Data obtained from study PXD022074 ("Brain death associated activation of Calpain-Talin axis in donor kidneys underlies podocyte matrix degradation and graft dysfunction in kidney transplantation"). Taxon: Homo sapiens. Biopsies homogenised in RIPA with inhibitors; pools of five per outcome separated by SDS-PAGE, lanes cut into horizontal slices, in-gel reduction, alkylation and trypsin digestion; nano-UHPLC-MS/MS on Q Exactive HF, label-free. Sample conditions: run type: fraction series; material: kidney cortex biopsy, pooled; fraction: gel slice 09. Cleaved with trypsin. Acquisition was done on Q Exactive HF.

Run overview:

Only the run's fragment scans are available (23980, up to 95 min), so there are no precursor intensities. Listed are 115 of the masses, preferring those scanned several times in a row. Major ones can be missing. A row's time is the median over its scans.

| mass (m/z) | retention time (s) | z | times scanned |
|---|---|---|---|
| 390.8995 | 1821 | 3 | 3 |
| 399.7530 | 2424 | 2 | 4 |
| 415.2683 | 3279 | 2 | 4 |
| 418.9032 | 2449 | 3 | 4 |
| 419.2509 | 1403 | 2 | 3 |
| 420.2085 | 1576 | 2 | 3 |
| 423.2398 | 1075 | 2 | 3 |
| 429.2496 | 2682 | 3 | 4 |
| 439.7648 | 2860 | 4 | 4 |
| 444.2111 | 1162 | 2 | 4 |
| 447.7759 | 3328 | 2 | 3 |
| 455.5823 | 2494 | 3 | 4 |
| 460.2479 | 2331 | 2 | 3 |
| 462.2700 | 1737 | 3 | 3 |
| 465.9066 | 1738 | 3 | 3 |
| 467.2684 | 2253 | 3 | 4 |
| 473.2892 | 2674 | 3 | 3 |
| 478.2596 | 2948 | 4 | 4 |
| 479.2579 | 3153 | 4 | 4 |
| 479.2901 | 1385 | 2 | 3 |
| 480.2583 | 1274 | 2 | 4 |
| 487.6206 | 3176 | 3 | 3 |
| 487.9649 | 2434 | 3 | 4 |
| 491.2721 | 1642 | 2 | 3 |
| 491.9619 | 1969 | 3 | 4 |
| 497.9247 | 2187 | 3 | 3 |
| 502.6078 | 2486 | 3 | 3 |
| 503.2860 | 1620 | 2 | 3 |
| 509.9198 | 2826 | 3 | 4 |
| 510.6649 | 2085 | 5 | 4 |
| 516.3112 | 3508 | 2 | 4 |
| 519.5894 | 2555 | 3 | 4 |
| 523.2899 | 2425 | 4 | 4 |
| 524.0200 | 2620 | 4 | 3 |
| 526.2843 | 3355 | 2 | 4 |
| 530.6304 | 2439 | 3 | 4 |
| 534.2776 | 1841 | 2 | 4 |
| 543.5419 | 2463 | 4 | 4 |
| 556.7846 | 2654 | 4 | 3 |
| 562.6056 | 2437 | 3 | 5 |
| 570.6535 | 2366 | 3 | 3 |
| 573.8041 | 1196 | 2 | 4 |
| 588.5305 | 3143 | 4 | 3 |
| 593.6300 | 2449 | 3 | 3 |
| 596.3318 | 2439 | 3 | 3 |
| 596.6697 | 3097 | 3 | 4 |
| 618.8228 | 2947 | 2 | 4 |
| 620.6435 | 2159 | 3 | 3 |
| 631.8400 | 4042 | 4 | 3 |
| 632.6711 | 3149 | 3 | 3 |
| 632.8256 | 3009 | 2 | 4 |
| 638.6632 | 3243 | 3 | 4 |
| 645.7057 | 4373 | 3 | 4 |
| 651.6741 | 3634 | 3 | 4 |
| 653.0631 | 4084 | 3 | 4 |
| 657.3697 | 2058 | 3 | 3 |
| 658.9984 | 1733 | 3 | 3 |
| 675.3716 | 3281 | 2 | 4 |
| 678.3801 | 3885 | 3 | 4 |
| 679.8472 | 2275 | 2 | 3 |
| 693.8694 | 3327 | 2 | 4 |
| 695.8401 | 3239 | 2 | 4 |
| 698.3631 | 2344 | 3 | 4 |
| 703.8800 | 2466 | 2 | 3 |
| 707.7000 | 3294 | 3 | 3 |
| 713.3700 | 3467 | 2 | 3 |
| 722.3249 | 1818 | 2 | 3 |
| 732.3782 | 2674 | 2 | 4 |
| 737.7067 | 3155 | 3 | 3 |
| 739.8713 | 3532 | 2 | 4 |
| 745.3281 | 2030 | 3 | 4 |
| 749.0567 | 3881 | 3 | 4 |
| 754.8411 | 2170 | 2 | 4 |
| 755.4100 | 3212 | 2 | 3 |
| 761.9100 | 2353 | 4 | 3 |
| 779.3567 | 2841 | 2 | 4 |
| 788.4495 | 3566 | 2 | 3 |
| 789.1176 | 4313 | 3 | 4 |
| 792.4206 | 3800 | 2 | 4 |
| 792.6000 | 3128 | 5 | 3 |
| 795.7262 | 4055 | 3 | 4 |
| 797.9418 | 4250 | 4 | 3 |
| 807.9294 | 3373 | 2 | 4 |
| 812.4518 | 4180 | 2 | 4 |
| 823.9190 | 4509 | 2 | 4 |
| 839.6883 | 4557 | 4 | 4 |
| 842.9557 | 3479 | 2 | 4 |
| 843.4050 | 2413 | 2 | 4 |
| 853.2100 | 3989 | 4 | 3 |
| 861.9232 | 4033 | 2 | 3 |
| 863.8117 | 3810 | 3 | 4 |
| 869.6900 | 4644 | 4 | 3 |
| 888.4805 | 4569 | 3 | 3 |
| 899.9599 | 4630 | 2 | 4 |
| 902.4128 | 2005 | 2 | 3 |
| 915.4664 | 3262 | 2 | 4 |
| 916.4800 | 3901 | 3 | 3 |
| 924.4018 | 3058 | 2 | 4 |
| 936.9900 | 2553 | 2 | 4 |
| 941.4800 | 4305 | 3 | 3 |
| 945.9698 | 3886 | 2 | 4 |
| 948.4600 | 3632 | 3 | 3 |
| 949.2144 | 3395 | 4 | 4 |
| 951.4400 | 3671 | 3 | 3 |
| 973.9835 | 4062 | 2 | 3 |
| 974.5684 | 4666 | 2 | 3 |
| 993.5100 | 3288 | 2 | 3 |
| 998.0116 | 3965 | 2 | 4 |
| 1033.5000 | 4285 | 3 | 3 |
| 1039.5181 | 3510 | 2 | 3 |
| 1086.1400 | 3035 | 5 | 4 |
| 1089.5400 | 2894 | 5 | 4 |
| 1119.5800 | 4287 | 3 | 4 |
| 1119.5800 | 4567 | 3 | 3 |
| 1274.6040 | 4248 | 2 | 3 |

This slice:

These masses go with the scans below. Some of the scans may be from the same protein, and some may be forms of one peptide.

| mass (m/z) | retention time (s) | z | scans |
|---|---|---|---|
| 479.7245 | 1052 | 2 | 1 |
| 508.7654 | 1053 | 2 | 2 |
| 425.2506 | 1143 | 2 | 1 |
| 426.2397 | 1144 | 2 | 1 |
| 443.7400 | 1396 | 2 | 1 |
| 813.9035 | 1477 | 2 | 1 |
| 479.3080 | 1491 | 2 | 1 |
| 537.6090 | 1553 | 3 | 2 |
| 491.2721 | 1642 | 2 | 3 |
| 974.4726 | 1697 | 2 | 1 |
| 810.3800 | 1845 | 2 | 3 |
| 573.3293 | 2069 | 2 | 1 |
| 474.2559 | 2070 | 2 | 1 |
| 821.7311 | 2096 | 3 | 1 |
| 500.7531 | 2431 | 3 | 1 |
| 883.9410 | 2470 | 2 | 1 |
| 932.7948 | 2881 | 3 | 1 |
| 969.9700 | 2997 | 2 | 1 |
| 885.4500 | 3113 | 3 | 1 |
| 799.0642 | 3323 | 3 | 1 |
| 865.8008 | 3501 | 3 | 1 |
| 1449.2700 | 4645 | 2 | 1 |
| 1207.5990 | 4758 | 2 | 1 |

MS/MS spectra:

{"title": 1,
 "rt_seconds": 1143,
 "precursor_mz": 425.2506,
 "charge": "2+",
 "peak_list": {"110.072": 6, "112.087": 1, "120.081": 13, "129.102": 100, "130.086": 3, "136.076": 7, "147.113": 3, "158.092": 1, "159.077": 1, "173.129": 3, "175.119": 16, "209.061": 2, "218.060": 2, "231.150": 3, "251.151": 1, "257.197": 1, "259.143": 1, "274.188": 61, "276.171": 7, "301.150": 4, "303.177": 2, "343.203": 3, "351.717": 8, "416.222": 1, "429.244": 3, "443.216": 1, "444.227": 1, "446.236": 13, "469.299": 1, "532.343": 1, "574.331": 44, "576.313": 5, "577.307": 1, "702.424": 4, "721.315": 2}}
Possible sequences: {"FKKGDVR": 0.99}
Source protein: ATP-dependent RNA helicase DDX1 (DDX1, Q92499)
Fragment matches:
  274.188 y2
  574.331 y5
  175.119 y1
  120.081 immonium F
  446.236 y4
  351.717 y6^2+
  276.171 b2
  576.313 b5
  301.150 internal KGD
  702.424 y6
  429.244 internal KKGD
  231.150 b4^2+
  343.203 y6-NH3^2+
  259.143 b2-NH3
  112.087 immonium R-NH3
  158.092 y1-NH3
  257.197 internal KK

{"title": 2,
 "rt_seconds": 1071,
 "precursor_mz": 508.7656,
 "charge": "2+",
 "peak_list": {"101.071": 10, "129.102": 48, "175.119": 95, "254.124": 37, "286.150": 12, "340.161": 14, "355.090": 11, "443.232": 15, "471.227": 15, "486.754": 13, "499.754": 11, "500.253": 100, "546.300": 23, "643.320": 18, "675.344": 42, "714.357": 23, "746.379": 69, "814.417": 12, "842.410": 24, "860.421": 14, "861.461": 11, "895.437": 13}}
Possible sequences: {"NRAETAAQR": 0.99}
Source protein: Rap1 GTPase-activating protein 1 (RAP1GAP, P47736)
Fragment matches:
  500.253 precursor-NH3^2+
  175.119 y1
  746.379 y7
  675.344 y6
  254.124 b2-NH3
  842.410 b8
  546.300 y5
  714.357 b7
  643.320 b6
  443.232 y8-NH3^2+
  471.227 b4
  814.417 a8
  286.150 y2-NH3
  499.754 precursor-H2O^2+
  101.071 immonium Q

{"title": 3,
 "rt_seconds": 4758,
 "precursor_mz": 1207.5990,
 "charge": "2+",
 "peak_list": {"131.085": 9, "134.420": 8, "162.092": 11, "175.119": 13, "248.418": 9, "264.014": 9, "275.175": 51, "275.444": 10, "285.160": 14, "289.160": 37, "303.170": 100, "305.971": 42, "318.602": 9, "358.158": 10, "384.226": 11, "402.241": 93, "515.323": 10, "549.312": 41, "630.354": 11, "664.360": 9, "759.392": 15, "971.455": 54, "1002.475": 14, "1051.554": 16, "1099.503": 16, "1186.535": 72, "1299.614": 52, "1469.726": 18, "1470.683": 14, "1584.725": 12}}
Possible sequences: {"(+42.01)-FLVLDEADGLLSQGYSDFINR": 0.85}
Source protein: ATP-dependent RNA helicase DDX1 (DDX1, Q92499)
Fragment matches:
  303.170 b2
  402.241 b3
  1186.535 y10
  971.455 y8
  1299.614 y11
  275.175 a2
  549.312 y4
  289.160 y2
  1469.726 y13
  1099.503 y9
  759.392 b6
  285.160 b2-H2O
  1002.475 b9
  175.119 y1
  162.092 a1
  630.354 b5
  384.226 b3-H2O
  358.158 internal LDE
  515.323 b4

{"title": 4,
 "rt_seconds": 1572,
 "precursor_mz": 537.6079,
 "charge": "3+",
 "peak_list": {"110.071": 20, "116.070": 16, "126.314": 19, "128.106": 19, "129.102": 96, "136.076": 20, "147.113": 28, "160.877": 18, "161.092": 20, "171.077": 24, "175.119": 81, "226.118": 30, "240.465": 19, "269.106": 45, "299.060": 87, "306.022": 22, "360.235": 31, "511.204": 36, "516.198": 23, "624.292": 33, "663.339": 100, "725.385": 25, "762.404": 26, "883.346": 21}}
Possible sequences: {"MHNQIPQVTSDGKR": 0.99}
Source protein: ATP-dependent RNA helicase DDX1 (DDX1, Q92499)
Fragment matches:
  663.339 y6
  175.119 y1
  269.106 b2
  511.204 b4
  624.292 b5
  360.235 y3
  226.118 internal PQ
  762.404 y7
  110.071 immonium H

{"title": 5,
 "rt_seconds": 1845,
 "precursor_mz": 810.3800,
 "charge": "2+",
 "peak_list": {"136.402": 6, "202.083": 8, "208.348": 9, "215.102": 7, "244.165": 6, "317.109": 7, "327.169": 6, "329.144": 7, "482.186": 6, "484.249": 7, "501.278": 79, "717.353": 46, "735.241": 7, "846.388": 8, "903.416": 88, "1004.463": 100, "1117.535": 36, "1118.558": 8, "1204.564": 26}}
Possible sequences: {"VDNSSLTGESEPQTR": 0.99}
Source protein: Sodium/potassium-transporting ATPase subunit alpha-1 (ATP1A1, P05023) (or a close relative)
Fragment matches:
  1004.463 y9
  903.416 b9
  501.278 y4
  717.353 b7
  1117.535 y10
  1204.564 y11
  846.388 y7
  202.083 internal NS
  317.109 internal DNS
  215.102 b2
  329.144 b3
  484.249 y4-NH3

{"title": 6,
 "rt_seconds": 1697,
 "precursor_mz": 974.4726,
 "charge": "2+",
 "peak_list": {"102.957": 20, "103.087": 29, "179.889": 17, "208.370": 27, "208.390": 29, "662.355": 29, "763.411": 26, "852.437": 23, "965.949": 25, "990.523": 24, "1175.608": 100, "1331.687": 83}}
Possible sequences: {"EDGSEVGVGGAQVTGSNTRK": 0.90}
Source protein: Cullin-3 (CUL3, Q13618)
Fragment matches:
  1175.608 y12
  1331.687 y14
  662.355 y6
  763.411 y7
  965.949 precursor-NH3^2+
  990.523 y9
  852.437 y18^2+

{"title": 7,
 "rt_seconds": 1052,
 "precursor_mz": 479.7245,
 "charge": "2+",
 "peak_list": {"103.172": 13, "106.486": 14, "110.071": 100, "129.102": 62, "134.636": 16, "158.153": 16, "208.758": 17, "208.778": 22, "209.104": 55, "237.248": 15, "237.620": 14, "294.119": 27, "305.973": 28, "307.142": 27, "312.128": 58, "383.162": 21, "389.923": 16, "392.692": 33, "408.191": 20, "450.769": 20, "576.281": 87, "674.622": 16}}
Possible sequences: {"SSHAPATC(+57.02)K": 0.99}
Source protein: RING finger protein 214 (RNF214, Q8ND24)
Fragment matches:
  110.071 immonium H
  576.281 y5
  129.102 y1-H2O
  312.128 b3
  209.104 internal HA
  392.692 y7^2+
  294.119 b3-H2O
  307.142 y2
  383.162 b4
  408.191 y3

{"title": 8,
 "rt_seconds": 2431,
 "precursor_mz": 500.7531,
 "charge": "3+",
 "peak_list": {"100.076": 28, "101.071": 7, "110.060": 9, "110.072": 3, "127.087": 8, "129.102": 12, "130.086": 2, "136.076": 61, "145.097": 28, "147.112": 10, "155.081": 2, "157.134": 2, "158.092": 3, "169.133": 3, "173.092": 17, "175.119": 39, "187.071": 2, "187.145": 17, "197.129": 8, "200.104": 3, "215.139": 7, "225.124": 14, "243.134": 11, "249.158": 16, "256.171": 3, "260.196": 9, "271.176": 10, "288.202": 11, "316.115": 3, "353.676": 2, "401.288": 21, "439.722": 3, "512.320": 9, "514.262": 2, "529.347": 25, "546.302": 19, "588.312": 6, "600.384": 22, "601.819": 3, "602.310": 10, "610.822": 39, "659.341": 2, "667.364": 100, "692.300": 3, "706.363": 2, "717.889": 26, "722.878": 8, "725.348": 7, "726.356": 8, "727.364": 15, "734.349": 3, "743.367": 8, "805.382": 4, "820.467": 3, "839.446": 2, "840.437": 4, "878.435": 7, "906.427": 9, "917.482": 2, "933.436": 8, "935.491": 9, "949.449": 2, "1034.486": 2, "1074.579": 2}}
Possible sequences: unassigned

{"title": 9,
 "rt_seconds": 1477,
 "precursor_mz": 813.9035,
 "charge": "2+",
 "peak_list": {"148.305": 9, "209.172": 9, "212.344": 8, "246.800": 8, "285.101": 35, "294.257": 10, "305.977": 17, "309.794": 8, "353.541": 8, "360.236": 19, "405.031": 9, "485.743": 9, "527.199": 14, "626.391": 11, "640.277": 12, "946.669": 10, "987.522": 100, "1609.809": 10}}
Relative to scan 4, the neutral mass is about 15.99 Da heavier. Recurring here: that scan's y3. Moved by the same mass: that scan's b2 to 285.101, b4 to 527.199, b5 to 640.277.
Possible sequences: {"M(+15.99)HNQIPQVTSDGKR": 0.90}
Source protein: ATP-dependent RNA helicase DDX1 (DDX1, Q92499)
Fragment matches:
  987.522 y9
  285.101 b2
  360.236 y3
  527.199 b4
  640.277 b5
  485.743 y9-NH3^2+

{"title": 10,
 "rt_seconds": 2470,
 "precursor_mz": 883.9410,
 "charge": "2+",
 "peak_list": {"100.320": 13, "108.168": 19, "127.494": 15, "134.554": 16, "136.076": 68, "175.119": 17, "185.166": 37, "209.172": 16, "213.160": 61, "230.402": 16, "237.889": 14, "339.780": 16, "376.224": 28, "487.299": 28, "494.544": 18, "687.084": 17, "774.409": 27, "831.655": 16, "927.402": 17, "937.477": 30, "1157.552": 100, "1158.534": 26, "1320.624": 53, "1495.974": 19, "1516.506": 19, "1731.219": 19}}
Possible sequences: {"VLYAYGYYTGEPSKR": 0.99}
Source protein: Glutathione S-transferase 3, mitochondrial (MGST3, O14880)
Fragment matches:
  1157.552 y10
  136.076 immonium Y
  213.160 b2
  1320.624 y11
  185.166 a2
  937.477 y8
  376.224 b3
  487.299 y4
  774.409 y7
  175.119 y1

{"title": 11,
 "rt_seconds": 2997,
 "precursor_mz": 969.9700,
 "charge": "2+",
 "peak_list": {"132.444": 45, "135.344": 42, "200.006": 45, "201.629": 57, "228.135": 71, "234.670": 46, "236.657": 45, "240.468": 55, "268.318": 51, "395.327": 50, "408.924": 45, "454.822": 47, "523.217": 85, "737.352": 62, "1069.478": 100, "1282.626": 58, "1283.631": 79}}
Possible sequences: none found

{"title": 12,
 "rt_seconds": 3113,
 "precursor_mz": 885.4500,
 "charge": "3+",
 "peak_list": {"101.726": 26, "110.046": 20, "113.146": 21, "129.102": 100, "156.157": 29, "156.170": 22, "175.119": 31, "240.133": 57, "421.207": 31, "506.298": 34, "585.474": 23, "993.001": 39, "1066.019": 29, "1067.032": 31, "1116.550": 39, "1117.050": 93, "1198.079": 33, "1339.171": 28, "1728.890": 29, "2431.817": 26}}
Possible sequences: {"EKYTFEEIQQETDIPERELVR isolated at M+2": 0.90}
Source protein: Cullin-3 (CUL3, Q13618)
Fragment matches:
  1117.050 y18^2+ isotope
  240.133 b2-H2O
  1116.550 y18^2+
  506.298 y8^2+
  1198.079 y19^2+
  421.207 b3
  175.119 y1
  1066.019 y17^2+

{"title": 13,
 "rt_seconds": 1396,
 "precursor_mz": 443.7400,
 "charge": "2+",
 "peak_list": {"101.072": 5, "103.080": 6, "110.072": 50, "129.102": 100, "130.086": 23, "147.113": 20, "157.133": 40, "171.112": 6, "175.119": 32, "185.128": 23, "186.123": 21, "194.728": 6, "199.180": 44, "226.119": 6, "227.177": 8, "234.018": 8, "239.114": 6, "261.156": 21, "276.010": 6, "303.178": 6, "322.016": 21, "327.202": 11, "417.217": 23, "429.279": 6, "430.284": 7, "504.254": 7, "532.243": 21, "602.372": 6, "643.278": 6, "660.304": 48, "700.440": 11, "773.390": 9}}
Possible sequences: {"LLQDNQR": 0.99}
Source protein: E3 ubiquitin-protein ligase LRSAM1 (LRSAM1, Q6UWE0)
Fragment matches:
  660.304 y5
  199.180 a2
  175.119 y1
  417.217 y3
  532.243 y4
  773.390 y6
  227.177 b2
  643.278 y5-NH3
  303.178 y2
  101.072 immonium Q

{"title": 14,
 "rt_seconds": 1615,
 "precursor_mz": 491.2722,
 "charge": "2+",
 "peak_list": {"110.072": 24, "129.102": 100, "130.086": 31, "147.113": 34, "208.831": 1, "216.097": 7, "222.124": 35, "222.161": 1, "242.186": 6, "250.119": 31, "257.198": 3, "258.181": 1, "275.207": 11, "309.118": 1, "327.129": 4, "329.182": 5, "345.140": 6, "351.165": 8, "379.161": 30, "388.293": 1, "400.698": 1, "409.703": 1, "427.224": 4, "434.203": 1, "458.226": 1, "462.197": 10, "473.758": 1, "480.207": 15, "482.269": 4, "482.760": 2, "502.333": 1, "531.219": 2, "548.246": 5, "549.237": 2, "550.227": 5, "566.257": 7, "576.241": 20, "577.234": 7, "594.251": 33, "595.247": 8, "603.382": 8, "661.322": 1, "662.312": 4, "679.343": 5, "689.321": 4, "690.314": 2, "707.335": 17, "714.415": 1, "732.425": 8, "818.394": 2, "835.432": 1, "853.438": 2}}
Possible sequences: {"QYTSNIKK": 0.95}
Source protein: SEC14-like protein 1 (SEC14L1, Q92503)
Fragment matches:
  129.102 y1-H2O
  147.113 y1
  594.251 b5
  130.086 y1-NH3
  576.241 b5-H2O
  707.335 b6
  480.207 b4
  275.207 y2
  462.197 b4-H2O
  566.257 a5
  679.343 a6
  689.321 b6-H2O
  482.269 precursor-H2O^2+
  257.198 y2-H2O
  482.760 precursor-NH3^2+
  690.314 b6-NH3
  502.333 y4
  388.293 y3
  409.703 b7-NH3^2+
  835.432 b7
  258.181 y2-NH3

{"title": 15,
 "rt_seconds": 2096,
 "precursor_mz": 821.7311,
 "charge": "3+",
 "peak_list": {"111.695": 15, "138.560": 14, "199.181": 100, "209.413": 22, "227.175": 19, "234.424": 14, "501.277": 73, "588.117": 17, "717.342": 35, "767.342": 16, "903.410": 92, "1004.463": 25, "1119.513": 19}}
Possible sequences: {"IISANGC(+57.02)KVDNSSLTGESEPQTR": 0.60}
Source protein: Sodium/potassium-transporting ATPase subunit alpha-1 (ATP1A1, P05023), if the peptide is right
Fragment matches:
  199.181 a2
  903.410 y8
  501.277 y4
  1004.463 y9
  227.175 b2

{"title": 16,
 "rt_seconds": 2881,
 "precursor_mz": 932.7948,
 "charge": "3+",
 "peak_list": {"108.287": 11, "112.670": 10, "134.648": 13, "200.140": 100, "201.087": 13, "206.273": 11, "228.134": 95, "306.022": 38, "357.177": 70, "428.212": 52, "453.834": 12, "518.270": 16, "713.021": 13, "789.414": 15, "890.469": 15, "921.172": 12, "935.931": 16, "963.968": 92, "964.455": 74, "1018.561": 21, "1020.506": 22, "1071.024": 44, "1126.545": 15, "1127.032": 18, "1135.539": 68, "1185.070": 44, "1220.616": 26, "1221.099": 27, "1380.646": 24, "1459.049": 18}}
Possible sequences: {"NLEAVETLGSTSTIC(+57.02)SDKTGTLTQNR": 0.99}
Source protein: Sodium/potassium-transporting ATPase subunit alpha-1 (ATP1A1, P05023) (or a close relative)
Fragment matches:
  200.140 a2
  228.134 b2
  963.968 y18^2+
  357.177 b3
  1135.539 y21^2+
  428.212 b4
  1071.024 y20^2+
  1185.070 y22^2+
  1220.616 y11
  1380.646 y12
  1020.506 y19^2+
  1018.561 y9
  1127.032 y21-NH3^2+
  518.270 y4
  890.469 y8
  789.414 y7
  1126.545 y21-H2O^2+
  201.087 internal EA

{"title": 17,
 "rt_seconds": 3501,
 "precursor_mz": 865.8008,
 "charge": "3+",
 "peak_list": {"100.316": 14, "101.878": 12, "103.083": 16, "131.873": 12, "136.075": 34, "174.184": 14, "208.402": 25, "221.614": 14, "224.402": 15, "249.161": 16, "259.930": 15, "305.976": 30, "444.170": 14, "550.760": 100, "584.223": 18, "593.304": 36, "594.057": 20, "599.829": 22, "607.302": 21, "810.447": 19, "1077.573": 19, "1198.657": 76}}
Possible sequences: {"AAGGGSYKGHVDILAPTVQELAALEK": 0.60}
Source protein: ATP-dependent RNA helicase DDX1 (DDX1, Q92499), if the peptide is right
Fragment matches:
  550.760 b12^2+
  1198.657 y11
  136.075 immonium Y
  599.829 y11^2+
  607.302 b13^2+

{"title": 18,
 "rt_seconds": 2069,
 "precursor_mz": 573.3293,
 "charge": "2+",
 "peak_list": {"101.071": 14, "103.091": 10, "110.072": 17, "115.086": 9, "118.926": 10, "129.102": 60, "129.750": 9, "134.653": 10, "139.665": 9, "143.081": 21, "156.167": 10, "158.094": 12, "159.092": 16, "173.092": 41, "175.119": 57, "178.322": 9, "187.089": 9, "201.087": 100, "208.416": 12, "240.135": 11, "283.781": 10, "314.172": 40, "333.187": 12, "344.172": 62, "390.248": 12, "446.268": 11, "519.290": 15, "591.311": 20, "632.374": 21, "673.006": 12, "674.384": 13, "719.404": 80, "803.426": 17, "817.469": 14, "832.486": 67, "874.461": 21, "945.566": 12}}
Possible sequences: {"AEILSLESRK": 0.99}
Source protein: RING finger protein 214 (RNF214, Q8ND24)
Fragment matches:
  201.087 b2
  719.404 y6
  832.486 y7
  129.102 y1-H2O
  173.092 a2
  314.172 b3
  632.374 y5
  519.290 y4
  390.248 y3
  945.566 y8
Likely also present: AAEAEVELSAR/2 at m/z 573.29, with b2 143.081, y1 175.119, y3 333.187, y6 674.384, y7 803.426, y8 874.461

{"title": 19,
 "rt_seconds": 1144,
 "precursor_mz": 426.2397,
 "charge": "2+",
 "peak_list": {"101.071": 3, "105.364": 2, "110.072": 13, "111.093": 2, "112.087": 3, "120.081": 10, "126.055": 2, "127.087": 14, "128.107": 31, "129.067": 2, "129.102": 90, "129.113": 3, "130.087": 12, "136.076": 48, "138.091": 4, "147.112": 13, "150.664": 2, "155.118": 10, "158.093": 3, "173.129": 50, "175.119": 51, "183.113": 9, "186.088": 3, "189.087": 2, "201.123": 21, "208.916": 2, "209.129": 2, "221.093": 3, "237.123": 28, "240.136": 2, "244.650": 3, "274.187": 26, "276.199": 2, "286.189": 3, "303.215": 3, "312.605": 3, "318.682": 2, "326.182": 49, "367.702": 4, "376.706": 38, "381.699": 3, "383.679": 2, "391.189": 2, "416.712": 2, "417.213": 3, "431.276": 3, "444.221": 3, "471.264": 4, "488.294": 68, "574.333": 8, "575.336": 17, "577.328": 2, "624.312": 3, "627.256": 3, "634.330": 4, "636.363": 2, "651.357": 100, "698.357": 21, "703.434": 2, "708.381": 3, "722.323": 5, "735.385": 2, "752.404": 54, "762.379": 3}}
Possible sequences: {"VTYGQKR": 0.99}
Source protein: ATP-dependent RNA helicase DDX1 (DDX1, Q92499)
Fragment matches:
  651.357 y5
  488.294 y4
  752.404 y6
  175.119 y1
  173.129 a2
  326.182 y5^2+
  136.076 immonium Y
  376.706 y6^2+
  201.123 b2
  183.113 b2-H2O
  367.702 y6-H2O^2+
  471.264 y4-NH3
  634.330 y5-NH3
  431.276 y3
  112.087 immonium R-NH3
  221.093 internal YG
  129.113 immonium R
  244.650 y4^2+
  286.189 y2-NH3
  303.215 y2
  101.071 immonium Q
  158.093 y1-NH3
  186.088 internal GQ
  735.385 y6-NH3

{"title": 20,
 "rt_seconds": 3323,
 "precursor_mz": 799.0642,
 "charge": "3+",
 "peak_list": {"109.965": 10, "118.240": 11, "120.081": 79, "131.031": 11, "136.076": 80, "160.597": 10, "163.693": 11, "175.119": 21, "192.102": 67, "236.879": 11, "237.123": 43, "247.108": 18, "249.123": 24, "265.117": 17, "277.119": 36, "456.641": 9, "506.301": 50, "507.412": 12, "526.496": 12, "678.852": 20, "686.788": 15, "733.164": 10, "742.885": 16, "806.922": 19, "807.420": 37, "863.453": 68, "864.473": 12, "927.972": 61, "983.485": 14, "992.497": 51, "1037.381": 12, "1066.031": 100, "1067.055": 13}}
Possible sequences: {"YTFEEIQQETDIPERELVR": 0.99}
Source protein: Cullin-3 (CUL3, Q13618)
Fragment matches:
  1066.031 y17^2+
  136.076 immonium Y
  120.081 immonium F
  863.453 y14^2+
  927.972 y15^2+
  992.497 y16^2+
  506.301 y8^2+
  237.123 a2
  277.119 internal FE
  249.123 internal TF
  175.119 y1
  678.852 y11^2+
  806.922 y13^2+
  247.108 b2-H2O
  265.117 b2
  742.885 y12^2+
  983.485 y16-H2O^2+

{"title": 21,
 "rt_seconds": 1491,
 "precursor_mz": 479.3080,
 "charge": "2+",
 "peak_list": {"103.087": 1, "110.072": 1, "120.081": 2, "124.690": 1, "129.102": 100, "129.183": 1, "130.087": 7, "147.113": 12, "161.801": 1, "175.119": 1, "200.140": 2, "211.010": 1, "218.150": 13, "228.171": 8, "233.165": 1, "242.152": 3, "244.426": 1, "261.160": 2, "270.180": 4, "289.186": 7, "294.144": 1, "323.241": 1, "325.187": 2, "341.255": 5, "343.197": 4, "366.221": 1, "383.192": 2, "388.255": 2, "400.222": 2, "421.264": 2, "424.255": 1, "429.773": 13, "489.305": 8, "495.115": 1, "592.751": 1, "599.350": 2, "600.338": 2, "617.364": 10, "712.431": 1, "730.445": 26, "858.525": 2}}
Possible sequences: {"VKIQTVAAK": 0.99}
Source protein: Cullin-3 (CUL3, Q13618)
Fragment matches:
  129.102 y1-H2O
  730.445 y7
  218.150 y2
  429.773 y8^2+
  147.113 y1
  617.364 y6
  489.305 y5
  228.171 b2
  289.186 y3
  130.087 y1-NH3
  341.255 b3
  343.197 internal IQT
  242.152 internal IQ
  600.338 y6-NH3
  388.255 y4
  325.187 internal IQT-H2O
  599.350 y6-H2O
  421.264 y8-NH3^2+
  400.222 internal QTVA
  200.140 y2-H2O
  323.241 b3-H2O
  712.431 y7-H2O

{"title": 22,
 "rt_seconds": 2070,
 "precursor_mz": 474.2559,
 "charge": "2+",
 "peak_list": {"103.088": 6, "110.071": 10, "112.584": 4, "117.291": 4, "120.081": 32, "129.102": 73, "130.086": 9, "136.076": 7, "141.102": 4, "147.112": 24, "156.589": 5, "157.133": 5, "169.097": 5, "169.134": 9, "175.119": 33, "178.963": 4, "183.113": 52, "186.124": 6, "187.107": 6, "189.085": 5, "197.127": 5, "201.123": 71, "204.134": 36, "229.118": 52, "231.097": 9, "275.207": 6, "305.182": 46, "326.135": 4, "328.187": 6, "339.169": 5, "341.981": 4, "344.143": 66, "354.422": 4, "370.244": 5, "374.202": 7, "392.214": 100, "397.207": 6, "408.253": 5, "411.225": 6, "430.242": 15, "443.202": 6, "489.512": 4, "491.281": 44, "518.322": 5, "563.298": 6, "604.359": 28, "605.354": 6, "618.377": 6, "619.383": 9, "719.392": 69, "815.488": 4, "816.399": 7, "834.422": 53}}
Possible sequences: {"LDDLVSTGK": 0.99}
Source protein: ATP-dependent RNA helicase DDX1 (DDX1, Q92499)
Fragment matches:
  392.214 y4
  129.102 y1-H2O
  201.123 a2
  719.392 y7
  344.143 b3
  834.422 y8
  229.118 b2
  305.182 y3
  491.281 y5
  204.134 y2
  604.359 y6
  147.112 y1
  130.086 y1-NH3
  816.399 y8-H2O
  374.202 y4-H2O
  328.187 internal DLV
  186.124 y2-H2O
  187.107 y2-NH3
  189.085 internal ST
  326.135 b3-H2O

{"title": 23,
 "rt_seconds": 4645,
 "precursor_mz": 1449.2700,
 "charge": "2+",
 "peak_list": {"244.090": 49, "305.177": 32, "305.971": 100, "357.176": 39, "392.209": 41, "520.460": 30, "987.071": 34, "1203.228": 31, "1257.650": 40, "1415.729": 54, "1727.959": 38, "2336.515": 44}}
Possible sequences: {"DQLSVLENGVDIVVGTPGRLDDLVSTGK isolated at M+1": 0.45, "DQLSVLEN(+0.98)GVDIVVGTPGRLDDLVSTGK": 0.15}
The 1 Da shift has two readings: isotope or deamidation.
Source protein: ATP-dependent RNA helicase DDX1 (DDX1, Q92499), if the peptide is right
Fragment matches for the leading candidate:
  1415.729 y14
  244.090 b2
  392.209 y4
  357.176 b3
  305.177 y3

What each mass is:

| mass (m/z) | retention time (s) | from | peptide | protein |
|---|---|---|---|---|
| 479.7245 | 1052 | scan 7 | SSHAPATC(+57.02)K | RNF214 |
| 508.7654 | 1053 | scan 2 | NRAETAAQR | RAP1GAP |
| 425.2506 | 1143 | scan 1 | FKKGDVR | DDX1 |
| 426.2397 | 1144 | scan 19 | VTYGQKR | DDX1 |
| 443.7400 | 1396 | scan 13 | LLQDNQR | LRSAM1 |
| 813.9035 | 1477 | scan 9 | M(+15.99)HNQIPQVTSDGKR | DDX1 |
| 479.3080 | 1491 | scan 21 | VKIQTVAAK | CUL3 |
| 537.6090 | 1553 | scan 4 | MHNQIPQVTSDGKR | DDX1 |
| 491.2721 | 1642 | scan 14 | QYTSNIKK | SEC14L1 |
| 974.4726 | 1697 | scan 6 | EDGSEVGVGGAQVTGSNTRK | CUL3 |
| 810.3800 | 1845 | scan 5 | VDNSSLTGESEPQTR | ATP1A1 (or a close relative) |
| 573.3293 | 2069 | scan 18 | AEILSLESRK | RNF214 |
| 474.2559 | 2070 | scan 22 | LDDLVSTGK | DDX1 |
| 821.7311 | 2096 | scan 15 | IISANGC(+57.02)KVDNSSLTGESEPQTR (uncertain) | ATP1A1, if the peptide is right |
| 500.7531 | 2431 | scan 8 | unknown | - |
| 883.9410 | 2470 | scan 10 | VLYAYGYYTGEPSKR | MGST3 |
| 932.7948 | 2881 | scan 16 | NLEAVETLGSTSTIC(+57.02)SDKTGTLTQNR | ATP1A1 (or a close relative) |
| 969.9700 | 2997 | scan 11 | unknown | - |
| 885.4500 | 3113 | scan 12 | EKYTFEEIQQETDIPERELVR isolated at M+2 | CUL3 |
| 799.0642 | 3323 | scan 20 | YTFEEIQQETDIPERELVR | CUL3 |
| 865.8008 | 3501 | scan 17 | AAGGGSYKGHVDILAPTVQELAALEK (uncertain) | DDX1, if the peptide is right |
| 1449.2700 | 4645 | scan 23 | DQLSVLENGVDIVVGTPGRLDDLVSTGK isolated at M+1 (only a guess) | DDX1, if the peptide is right |
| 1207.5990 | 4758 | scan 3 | (+42.01)-FLVLDEADGLLSQGYSDFINR | DDX1 |

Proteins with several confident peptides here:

- Scans 1, 3, 4, 9, 19 and 22: 5 peptides of ATP-dependent RNA helicase DDX1 (DDX1, Q92499). These scans cover residues 350-358, 366-400, 561-567 and 688-694 of its 740 residues. Scans 17 and 23 may belong here too.
- Scans 5 and 16: 2 peptides of Sodium/potassium-transporting ATPase subunit alpha-1 (ATP1A1, P05023). These scans cover residues 213-227 and 360-385 of its 1023 residues. Each could also come from a close relative. Scan 15 may belong here too.
- Scans 6, 12, 20 and 21: 4 peptides of Cullin-3 (CUL3, Q13618). These scans cover residues 570-589, 609-629 and 672-680 of its 768 residues.
- Scans 7 and 18: 2 peptides of RING finger protein 214 (RNF214, Q8ND24). These scans cover residues 351-360 and 648-656 of its 703 residues.